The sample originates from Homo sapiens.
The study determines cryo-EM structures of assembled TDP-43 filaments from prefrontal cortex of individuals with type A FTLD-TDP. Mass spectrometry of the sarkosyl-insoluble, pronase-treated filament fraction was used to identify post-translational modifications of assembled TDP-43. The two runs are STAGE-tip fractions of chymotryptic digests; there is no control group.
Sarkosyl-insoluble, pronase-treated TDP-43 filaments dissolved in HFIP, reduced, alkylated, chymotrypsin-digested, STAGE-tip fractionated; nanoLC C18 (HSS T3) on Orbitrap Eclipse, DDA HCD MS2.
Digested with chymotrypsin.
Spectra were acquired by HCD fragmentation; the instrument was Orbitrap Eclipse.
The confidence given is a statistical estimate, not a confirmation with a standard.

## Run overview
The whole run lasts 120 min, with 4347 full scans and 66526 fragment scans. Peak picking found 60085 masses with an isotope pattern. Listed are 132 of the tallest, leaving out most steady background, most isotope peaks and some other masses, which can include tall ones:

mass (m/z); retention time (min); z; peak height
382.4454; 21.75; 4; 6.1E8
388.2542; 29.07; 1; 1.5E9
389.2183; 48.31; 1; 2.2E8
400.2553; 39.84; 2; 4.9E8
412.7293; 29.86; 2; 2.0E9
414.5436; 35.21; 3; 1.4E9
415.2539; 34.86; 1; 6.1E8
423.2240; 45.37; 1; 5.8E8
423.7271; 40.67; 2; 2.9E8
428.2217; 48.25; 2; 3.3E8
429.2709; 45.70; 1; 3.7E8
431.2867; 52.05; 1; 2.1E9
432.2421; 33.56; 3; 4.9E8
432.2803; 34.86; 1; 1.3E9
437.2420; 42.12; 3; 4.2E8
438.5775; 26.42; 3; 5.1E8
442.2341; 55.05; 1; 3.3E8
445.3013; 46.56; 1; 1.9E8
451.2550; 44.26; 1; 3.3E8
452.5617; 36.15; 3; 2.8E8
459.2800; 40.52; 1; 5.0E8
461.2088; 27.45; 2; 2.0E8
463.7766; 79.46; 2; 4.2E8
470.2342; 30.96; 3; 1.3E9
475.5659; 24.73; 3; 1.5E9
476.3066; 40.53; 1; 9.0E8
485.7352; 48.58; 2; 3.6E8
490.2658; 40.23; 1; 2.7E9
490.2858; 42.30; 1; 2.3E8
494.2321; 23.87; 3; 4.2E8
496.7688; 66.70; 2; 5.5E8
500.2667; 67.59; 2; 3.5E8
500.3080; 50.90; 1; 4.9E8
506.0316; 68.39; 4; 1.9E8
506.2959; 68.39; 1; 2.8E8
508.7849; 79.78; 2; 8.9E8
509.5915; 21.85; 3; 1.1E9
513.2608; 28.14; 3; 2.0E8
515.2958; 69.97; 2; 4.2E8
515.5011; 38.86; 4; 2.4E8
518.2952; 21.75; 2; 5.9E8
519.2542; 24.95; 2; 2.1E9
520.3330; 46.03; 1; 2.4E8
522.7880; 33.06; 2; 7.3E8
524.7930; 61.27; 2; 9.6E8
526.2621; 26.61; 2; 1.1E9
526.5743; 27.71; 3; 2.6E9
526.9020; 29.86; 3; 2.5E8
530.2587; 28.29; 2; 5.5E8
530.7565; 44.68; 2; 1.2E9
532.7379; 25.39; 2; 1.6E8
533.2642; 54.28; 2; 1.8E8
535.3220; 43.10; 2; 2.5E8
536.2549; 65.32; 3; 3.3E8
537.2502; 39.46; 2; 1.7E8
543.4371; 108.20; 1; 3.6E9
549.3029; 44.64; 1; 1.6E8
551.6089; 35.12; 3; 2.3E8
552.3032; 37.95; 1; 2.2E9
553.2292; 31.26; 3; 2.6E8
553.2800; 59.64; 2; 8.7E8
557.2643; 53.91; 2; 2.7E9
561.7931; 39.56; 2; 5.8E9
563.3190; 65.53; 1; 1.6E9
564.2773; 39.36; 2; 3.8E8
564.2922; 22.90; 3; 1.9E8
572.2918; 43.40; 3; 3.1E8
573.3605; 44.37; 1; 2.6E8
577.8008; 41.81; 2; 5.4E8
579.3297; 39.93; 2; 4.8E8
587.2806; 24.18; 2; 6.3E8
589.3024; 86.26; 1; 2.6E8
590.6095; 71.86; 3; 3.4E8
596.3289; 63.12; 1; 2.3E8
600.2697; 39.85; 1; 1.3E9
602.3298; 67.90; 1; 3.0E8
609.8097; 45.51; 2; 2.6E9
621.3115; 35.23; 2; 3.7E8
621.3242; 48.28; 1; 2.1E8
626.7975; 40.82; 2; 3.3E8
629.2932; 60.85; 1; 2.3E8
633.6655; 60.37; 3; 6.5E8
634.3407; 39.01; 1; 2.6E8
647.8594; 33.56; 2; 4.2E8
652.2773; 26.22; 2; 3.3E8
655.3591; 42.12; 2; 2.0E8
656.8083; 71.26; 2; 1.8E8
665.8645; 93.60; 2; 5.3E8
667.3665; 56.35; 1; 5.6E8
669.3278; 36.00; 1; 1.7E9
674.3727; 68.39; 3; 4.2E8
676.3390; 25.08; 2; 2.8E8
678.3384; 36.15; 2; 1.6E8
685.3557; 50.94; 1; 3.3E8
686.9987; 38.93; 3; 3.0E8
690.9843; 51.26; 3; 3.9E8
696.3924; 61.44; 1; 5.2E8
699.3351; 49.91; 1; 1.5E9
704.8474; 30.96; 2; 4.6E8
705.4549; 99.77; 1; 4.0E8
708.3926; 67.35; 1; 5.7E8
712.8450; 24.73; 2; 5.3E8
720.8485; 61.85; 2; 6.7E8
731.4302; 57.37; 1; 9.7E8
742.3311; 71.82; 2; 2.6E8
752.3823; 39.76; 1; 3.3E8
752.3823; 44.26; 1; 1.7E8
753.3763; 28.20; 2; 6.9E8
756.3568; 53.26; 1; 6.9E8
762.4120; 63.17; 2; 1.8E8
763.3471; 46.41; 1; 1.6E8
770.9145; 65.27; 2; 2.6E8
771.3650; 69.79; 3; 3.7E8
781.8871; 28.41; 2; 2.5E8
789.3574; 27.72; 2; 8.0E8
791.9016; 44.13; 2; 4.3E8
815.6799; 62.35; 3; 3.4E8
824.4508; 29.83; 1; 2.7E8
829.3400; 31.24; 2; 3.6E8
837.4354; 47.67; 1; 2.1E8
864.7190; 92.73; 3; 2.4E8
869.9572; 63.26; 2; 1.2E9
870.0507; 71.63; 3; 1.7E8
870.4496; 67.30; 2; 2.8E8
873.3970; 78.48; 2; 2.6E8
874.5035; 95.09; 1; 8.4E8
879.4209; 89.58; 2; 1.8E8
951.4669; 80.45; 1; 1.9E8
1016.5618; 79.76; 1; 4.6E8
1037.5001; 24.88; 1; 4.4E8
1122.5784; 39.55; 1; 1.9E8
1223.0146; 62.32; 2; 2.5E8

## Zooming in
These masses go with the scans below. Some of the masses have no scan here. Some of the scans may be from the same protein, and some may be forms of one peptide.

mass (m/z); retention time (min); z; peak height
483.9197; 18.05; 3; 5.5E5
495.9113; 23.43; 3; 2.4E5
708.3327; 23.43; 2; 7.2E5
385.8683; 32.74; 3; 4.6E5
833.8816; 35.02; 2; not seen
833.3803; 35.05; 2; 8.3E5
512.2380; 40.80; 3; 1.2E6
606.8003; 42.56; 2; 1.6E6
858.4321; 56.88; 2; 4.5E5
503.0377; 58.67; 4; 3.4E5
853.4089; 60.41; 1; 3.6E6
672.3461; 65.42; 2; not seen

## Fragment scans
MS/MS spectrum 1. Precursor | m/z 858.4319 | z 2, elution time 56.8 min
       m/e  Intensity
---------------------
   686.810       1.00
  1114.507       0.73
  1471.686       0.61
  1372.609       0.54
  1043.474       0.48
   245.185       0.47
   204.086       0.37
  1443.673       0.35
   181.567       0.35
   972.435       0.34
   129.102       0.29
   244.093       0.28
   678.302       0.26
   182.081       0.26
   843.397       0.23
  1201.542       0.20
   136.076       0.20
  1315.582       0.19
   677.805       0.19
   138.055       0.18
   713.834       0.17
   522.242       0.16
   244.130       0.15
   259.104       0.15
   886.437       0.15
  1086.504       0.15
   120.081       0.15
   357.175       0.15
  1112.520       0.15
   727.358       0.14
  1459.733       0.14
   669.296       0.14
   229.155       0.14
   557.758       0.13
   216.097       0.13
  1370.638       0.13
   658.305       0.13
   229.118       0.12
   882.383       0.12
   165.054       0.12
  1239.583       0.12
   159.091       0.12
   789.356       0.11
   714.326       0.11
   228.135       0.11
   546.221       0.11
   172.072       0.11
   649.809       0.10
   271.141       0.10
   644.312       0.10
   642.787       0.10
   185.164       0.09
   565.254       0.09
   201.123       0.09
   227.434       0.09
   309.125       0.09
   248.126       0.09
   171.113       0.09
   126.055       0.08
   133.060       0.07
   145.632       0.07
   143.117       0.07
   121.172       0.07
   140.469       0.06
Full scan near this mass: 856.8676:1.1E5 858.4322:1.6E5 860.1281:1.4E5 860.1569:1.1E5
Interpreted peaks: int(NG) (172.072), int(VT) (201.123), a3 (216.097), b3 (244.093), y2 (245.185), int(SNG) (259.104), int(NGV) (271.141), b10²⁺ (522.242), b11²⁺ (557.758), b13²⁺ (658.305), b7-H2O (669.296), b14-H2O²⁺ (677.805), b14-NH3²⁺ (678.302), b14²⁺ (686.810), b8 (843.397), b9 (972.435), b10 (1043.474), b11 (1114.507), b12 (1201.542), b13 (1315.582), b14 (1372.609), a15 (1443.673), b15 (1471.686)
Possible peptides:
* AGDQDVTREAASNGVLL - 0.50
* AGDQDVTREAASNGVLI - 0.50
I/L variants: identical fragment masses.

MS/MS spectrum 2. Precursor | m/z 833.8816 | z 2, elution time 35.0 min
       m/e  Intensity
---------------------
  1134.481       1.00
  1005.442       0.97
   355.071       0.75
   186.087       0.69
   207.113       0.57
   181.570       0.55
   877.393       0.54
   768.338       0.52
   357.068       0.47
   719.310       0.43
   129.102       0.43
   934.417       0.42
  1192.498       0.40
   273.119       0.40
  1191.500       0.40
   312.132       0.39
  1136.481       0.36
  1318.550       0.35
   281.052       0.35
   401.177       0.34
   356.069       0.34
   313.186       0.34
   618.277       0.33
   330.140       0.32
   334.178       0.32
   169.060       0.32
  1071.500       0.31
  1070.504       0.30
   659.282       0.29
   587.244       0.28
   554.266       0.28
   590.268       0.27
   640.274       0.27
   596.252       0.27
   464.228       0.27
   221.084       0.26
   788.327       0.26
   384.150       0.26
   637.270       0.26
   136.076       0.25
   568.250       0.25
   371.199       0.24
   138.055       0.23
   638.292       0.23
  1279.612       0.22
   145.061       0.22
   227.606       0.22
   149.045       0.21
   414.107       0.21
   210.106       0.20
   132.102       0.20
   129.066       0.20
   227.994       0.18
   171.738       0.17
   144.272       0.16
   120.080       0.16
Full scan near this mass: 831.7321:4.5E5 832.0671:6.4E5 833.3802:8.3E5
Interpreted peaks: Imm-F (120.080), y1 (132.102), a2 (207.113), int(SGQ) (273.119), y3-H2O (313.186), int(GSGQ) (330.140), b3 (334.178), y4-NH3 (371.199), b12-H2O²⁺ (587.244), b12²⁺ (596.252), b5 (618.277), b14-H2O²⁺ (659.282), b6 (719.310), b7-H2O (788.327), b8 (877.393), b9 (934.417), b10 (1005.442), b11 (1134.481), b12 (1191.500), b12 13C (1192.498)
Possible peptides:
* SFVM(ox)HTSAGAEGSGQAL selected as M+1 - 0.98

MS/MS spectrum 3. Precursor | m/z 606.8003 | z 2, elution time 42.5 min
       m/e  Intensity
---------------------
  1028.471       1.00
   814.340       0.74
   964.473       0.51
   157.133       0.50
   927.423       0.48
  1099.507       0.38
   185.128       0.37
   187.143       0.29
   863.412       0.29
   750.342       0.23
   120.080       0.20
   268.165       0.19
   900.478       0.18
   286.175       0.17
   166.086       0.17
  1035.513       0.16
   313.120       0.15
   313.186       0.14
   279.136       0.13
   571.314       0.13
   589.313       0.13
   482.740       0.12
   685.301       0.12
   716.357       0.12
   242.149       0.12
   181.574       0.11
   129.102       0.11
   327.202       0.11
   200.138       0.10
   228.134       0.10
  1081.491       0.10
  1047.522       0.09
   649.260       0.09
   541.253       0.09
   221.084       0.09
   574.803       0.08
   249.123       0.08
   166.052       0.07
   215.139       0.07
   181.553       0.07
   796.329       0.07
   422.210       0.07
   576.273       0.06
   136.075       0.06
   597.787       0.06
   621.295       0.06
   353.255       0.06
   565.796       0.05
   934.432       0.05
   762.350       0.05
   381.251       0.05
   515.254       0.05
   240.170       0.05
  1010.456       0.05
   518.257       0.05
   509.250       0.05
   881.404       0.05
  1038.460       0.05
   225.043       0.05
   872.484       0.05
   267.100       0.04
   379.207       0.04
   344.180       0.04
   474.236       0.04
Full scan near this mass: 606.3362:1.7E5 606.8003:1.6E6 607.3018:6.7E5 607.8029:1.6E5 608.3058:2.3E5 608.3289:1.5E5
Interpreted peaks: Imm-F (120.080), a2 (157.133), y1 (166.086), b2 (185.128), int(TI-CO) (187.143), int(TI) (215.139), y2-CH4SO (249.123), b3-H2O (268.165), b3 (286.175), y2 (313.120), int(TIE) (344.180), b4-H2O (381.251), b9-H2O²⁺ (515.254), y9-H2O²⁺ (541.253), precursor-CH4SO²⁺ (574.803), y5-CH4SO (621.295), y5 (685.301), y6-CH4SO (750.342), y6-H2O (796.329), y6 (814.340), a8 (872.484), b8 (900.478), y7 (927.423), y8-CH4SO (964.473), y8-H2O (1010.456), y8 (1028.471), y9-CH4SO (1035.513), b9 (1047.522), y9-H2O (1081.491), y9 (1099.507)
Possible peptides:
* LATIERSEM(ox)F - 0.99

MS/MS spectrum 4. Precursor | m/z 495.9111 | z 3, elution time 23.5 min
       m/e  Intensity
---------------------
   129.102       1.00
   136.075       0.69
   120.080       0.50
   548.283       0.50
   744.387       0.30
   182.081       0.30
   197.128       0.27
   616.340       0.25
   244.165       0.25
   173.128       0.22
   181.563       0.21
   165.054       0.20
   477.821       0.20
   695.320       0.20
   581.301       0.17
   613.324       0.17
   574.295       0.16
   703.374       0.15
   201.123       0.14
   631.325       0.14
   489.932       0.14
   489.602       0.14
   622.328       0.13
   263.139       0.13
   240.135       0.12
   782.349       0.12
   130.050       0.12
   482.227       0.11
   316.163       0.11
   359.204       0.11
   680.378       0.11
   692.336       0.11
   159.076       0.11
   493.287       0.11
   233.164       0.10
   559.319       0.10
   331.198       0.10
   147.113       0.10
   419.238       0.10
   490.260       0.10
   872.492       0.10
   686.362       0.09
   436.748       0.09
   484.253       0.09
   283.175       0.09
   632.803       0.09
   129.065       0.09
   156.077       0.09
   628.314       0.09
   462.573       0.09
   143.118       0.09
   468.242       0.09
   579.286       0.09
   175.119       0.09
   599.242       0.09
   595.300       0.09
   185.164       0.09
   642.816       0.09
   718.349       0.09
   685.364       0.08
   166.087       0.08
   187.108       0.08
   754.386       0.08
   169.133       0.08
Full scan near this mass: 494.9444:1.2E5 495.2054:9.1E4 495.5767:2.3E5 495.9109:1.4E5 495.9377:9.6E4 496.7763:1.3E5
Interpreted peaks: Imm-F (120.080), y1 (166.087), y2 (263.139), b3 (359.204), y3 (419.238), y4 (548.283), b5 (559.319), b6 (616.340), y11-H2O²⁺ (632.803), b7-H2O (685.364), b7-H2O 13C (686.362), y12²⁺ (692.336), y5 (695.320), b7 (703.374), y6-CH4SO (718.349), y6 (782.349)
Possible peptides:
* TTRVTGSSM(ox)ERPF selected as M+1 - 0.99

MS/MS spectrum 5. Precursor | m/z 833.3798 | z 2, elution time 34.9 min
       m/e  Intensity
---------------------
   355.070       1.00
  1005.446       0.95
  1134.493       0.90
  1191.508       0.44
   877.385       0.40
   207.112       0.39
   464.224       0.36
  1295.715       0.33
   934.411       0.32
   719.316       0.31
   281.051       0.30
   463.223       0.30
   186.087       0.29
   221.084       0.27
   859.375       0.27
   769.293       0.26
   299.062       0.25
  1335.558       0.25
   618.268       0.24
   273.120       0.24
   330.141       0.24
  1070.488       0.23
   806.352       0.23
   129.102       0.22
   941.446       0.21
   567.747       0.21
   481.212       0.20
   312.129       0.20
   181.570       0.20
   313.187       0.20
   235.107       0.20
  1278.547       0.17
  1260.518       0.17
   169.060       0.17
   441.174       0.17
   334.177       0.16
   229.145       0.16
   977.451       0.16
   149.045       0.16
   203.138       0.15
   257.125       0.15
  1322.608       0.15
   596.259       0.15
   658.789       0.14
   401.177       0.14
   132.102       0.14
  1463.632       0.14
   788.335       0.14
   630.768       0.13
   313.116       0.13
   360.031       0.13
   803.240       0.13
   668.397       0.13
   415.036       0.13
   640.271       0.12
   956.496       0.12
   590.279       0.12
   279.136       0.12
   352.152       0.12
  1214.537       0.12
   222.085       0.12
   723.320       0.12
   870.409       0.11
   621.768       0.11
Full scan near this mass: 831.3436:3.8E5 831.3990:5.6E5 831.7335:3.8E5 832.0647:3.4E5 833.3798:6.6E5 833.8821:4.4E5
Interpreted peaks: y1 (132.102), int(GQ) (186.087), y2 (203.138), a2 (207.112), b2 (235.107), int(GQA) (257.125), int(SGQ) (273.120), y3-H2O (313.187), int(GSGQ) (330.141), b3 (334.177), b4 (481.212), b11²⁺ (567.747), a5 (590.279), b12²⁺ (596.259), b5 (618.268), b13-H2O²⁺ (630.768), b6 (719.316), b7-H2O (788.335), b7 (806.352), b8-H2O (859.375), b9-CH4SO (870.409), b8 (877.385), b9 (934.411), b10-CH4SO (941.446), a10 (977.451), b10 (1005.446), b11-CH4SO (1070.488), b11 (1134.493), b12 (1191.508), b13-CH4SO (1214.537), b13-H2O (1260.518), b13 (1278.547), b14 (1335.558), b15 (1463.632)
Possible peptides:
* SFVM(ox)HTSAGAEGSGQAL - 0.99

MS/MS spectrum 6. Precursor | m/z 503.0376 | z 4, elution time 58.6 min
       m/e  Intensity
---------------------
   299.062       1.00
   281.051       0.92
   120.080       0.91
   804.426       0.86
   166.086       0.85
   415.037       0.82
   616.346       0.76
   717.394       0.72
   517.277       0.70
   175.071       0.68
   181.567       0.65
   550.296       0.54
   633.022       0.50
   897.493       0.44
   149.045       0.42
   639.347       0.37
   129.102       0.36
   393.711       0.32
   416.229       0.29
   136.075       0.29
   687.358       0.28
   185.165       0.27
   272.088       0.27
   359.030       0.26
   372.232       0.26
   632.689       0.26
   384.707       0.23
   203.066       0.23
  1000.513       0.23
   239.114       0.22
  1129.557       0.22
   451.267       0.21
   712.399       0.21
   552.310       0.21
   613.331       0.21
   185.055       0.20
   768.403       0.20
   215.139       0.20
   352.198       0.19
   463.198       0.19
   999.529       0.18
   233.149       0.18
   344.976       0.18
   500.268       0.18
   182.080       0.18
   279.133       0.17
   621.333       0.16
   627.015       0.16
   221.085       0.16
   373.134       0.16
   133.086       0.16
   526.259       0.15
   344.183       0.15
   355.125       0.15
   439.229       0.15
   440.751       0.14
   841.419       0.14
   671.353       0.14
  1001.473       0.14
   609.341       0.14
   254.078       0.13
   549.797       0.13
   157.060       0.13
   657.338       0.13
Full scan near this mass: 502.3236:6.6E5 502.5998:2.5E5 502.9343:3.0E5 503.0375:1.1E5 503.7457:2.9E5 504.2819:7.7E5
Interpreted peaks: Imm-F (120.080), y1 (166.086), y5²⁺ (344.183), b8-H2O²⁺ (440.751), y4 (550.296), y16³⁺ (632.689), y16³⁺ 13C (633.022), y5 (687.358), y7 (897.493)
Possible peptides:
* IANRVTDKLTPIHDRIF - 0.90

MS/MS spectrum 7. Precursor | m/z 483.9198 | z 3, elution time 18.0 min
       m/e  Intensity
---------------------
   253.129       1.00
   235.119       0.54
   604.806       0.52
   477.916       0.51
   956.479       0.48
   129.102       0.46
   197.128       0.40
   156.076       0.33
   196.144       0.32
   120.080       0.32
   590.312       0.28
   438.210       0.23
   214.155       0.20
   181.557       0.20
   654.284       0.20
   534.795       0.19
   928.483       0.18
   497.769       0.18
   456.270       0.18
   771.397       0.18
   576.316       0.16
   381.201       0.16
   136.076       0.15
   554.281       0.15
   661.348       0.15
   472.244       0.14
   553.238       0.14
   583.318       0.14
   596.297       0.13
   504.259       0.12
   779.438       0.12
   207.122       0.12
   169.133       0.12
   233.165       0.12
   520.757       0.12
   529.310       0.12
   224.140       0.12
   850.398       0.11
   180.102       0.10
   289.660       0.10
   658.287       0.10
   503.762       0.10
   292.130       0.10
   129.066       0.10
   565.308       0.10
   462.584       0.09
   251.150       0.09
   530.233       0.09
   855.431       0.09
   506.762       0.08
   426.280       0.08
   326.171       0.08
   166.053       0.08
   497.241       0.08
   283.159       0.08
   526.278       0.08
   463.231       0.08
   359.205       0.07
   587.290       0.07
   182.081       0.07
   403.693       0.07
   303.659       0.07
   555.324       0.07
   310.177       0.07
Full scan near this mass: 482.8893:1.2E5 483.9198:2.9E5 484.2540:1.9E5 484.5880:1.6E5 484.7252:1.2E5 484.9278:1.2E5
Interpreted peaks: y1 (156.076), int(PV-CO) (169.133), int(PV) (197.128), a2 (214.155), b2-H2O (224.140), y2-H2O (235.119), y2 (253.129), b3-NH3 (326.171), int(TTR) (359.205), y4 (438.210), precursor-H2O³⁺ (477.916), b9-H2O²⁺ (497.769), y9²⁺ (503.762), b10-H2O²⁺ (526.278), y5 (553.238), y10²⁺ (554.281), b5-NH3 (583.318), b11-H2O²⁺ (590.312), y11-NH3²⁺ (596.297), y11²⁺ (604.806), y6 (654.284), y12²⁺ (661.348), b7-NH3 (779.438), y8 (850.398)
Possible peptides:
* QLTTRPVTDGQPH - 0.99

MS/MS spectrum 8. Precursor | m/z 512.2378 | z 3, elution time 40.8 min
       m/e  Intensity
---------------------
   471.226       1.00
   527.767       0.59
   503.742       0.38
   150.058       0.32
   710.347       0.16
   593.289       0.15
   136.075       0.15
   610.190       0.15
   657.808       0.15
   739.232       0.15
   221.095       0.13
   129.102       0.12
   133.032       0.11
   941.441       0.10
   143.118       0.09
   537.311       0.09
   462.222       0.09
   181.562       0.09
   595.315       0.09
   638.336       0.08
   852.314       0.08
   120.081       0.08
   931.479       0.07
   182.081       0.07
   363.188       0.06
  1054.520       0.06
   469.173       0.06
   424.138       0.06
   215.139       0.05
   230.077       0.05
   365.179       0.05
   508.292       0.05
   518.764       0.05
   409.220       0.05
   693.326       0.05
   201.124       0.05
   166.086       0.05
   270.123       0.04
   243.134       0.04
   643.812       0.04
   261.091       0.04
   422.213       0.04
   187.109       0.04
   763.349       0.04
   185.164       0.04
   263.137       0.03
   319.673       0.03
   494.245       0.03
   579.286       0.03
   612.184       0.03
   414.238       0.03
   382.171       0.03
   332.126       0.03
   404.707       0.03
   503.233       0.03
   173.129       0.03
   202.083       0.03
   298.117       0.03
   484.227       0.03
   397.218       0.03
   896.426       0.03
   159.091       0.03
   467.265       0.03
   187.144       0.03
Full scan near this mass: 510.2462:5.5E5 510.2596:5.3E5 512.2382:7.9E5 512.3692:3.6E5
Interpreted peaks: b2-NH3²⁺ (120.081), y1 (150.058), y2 (221.095), int(ME) (261.091), b6²⁺ (319.673), y3-H2O (332.126), b7²⁺ (363.188), b4-NH3 (397.218), b8-H2O²⁺ (404.707), b9-H2O²⁺ (462.222), b9²⁺ (471.226), b10-H2O²⁺ (518.764), b10²⁺ (527.767), b11²⁺ (593.289), b6 (638.336), b12²⁺ (657.808), b13²⁺ (693.326), b9 (941.441), b10 (1054.520)
Possible peptides:
* VRASSHSTDLMEAM - 0.99

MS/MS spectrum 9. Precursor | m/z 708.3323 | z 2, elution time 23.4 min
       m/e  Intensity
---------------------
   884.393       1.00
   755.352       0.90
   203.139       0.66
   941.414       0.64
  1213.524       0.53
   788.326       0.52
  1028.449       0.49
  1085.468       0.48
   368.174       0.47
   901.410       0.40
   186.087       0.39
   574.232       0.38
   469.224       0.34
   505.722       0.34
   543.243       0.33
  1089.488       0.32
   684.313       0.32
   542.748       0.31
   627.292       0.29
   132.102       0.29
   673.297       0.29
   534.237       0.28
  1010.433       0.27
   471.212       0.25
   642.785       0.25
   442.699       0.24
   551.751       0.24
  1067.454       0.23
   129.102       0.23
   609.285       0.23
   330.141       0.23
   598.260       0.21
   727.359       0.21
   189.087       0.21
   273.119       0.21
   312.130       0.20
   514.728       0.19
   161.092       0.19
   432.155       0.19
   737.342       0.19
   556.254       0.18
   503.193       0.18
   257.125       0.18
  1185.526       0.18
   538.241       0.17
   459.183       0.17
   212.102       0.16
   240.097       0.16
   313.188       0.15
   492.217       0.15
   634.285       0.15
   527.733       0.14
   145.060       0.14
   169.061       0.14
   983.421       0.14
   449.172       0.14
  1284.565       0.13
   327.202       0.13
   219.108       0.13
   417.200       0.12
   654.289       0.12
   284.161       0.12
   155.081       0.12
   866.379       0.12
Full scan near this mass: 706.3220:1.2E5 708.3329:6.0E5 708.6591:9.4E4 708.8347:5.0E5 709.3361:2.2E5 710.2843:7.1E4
Compared with scan 5, this peptide measures about 250.10 Da lighter. Recurring here: scan 5's y1 and y2. Moved by the same mass: scan 5's b5 to 368.174 (b3 here), b6 to 469.224 (b4 here), b7 to 556.254 (b5 here), b8 to 627.292 (b6 here), b9 to 684.313 (b7 here).
Interpreted peaks: y1 (132.102), int(GS) (145.060), int(TS-CO) (161.092), int(GQ) (186.087), int(TS) (189.087), y2 (203.139), int(GQA) (257.125), int(SGQ) (273.119), y3-H2O (313.188), int(GSGQ) (330.141), b3 (368.174), b9²⁺ (442.699), b4 (469.224), b10²⁺ (471.212), b11-H2O²⁺ (505.722), b11²⁺ (514.728), b12-H2O²⁺ (534.237), b5-H2O (538.241), b12²⁺ (543.243), b5 (556.254), b13-H2O²⁺ (598.260), b6-H2O (609.285), b6 (627.292), b14²⁺ (642.785), b7 (684.313), a8 (727.359), b8-H2O (737.342), b8 (755.352), b9-H2O (866.379), b9 (884.393), b10 (941.414), b11-H2O (1010.433), b11 (1028.449), b12-H2O (1067.454), b12 (1085.468), a13 (1185.526), b13 (1213.524), b14 (1284.565)
Possible peptides:
* VMHTSAGAEGSGQAL - 0.99

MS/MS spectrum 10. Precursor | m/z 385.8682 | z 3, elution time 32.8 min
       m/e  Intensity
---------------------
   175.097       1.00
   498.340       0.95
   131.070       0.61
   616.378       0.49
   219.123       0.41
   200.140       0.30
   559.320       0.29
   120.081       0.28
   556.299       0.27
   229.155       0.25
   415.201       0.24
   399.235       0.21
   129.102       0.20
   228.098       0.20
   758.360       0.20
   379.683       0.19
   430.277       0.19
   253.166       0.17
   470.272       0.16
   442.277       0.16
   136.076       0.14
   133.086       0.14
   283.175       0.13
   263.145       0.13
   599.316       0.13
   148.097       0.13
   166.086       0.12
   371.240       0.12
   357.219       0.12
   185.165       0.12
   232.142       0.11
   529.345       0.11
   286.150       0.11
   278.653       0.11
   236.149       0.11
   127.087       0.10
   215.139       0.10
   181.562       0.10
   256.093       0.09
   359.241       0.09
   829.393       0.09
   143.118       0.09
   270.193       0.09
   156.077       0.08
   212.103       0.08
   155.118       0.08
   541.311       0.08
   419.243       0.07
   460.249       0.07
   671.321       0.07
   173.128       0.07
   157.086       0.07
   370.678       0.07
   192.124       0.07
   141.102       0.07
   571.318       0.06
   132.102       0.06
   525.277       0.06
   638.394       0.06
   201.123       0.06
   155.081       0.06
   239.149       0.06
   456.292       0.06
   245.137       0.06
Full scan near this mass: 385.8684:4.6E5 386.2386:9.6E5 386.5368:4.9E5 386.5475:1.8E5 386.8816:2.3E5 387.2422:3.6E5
Interpreted peaks: Imm-F (120.081), y1 (166.086), a2 (200.140), y4²⁺ (278.653), y6-H2O²⁺ (370.678), y6²⁺ (379.683), y7²⁺ (415.201), y3 (419.243), y4 (556.299), y5 (671.321), y6 (758.360), y7 (829.393)
Possible peptides:
* NIVASDHRPF - 0.99

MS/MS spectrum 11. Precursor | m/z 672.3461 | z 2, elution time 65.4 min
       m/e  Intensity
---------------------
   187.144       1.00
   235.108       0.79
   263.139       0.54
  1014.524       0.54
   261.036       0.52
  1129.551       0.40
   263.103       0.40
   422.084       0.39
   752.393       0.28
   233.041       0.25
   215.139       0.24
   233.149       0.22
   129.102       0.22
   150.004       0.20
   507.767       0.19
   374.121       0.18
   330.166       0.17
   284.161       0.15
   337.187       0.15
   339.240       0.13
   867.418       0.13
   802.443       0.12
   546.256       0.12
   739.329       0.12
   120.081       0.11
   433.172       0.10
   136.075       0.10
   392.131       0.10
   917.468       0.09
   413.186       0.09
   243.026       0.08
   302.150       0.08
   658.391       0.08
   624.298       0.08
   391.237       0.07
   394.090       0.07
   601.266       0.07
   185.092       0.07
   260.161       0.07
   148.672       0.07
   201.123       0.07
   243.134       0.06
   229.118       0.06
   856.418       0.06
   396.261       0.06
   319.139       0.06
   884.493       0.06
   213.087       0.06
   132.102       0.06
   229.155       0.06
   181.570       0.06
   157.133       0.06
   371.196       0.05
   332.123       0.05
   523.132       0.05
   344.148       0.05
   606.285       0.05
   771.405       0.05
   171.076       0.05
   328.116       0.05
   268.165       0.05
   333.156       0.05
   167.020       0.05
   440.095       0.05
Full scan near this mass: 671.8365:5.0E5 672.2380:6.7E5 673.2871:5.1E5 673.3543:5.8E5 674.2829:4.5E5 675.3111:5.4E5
Interpreted peaks: Imm-F (120.081), a2 (187.144), b2 (215.139), y2 (263.139), int(GPL) (268.165), int(DPD) (328.116), b3 (330.166), int(PLK) (339.240), y3 (391.237), int(GPLK) (396.261), y10²⁺ (507.767), y6 (658.391), y8 (802.443), y9 (917.468), y10 (1014.524), y11 (1129.551)
Possible peptides:
* TIDPDGSGPLKPF - 0.99

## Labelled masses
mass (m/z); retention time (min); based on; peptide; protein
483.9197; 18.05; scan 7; QLTTRPVTDGQPH; CNTNAP1
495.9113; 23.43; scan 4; TTRVTGSSM(ox)ERPF selected as M+1; CNTNAP1
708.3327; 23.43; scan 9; VMHTSAGAEGSGQAL; COL4A1
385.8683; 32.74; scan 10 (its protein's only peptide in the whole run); NIVASDHRPF; DPYSL5 (rests on one peptide)
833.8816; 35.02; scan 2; SFVM(ox)HTSAGAEGSGQAL selected as M+1; COL4A1
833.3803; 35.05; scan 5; SFVM(ox)HTSAGAEGSGQAL; COL4A1
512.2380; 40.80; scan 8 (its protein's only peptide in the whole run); VRASSHSTDLMEAM; PKM (rests on one peptide)
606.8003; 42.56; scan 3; LATIERSEM(ox)F; COL4A1
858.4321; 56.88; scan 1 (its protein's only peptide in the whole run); AGDQDVTREAASNGVLL (I or L uncertain); CBLN1 (or a close relative) (rests on one peptide)
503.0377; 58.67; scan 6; IANRVTDKLTPIHDRIF; PSMB6
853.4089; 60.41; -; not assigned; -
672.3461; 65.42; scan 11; TIDPDGSGPLKPF; CNTNAP1

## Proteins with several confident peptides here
- Scans 2, 3, 5 and 9: 3 peptides of Collagen alpha-1(IV) chain (COL4A1, P02462). These scans cover residues 1582-1598 and 1633-1642 of its 1669 residues.
- Scans 4, 7 and 11: 3 peptides of Contactin-associated protein 1 (CNTNAP1, P78357). These scans cover residues 599-611, 633-645 and 1132-1144 of its 1384 residues.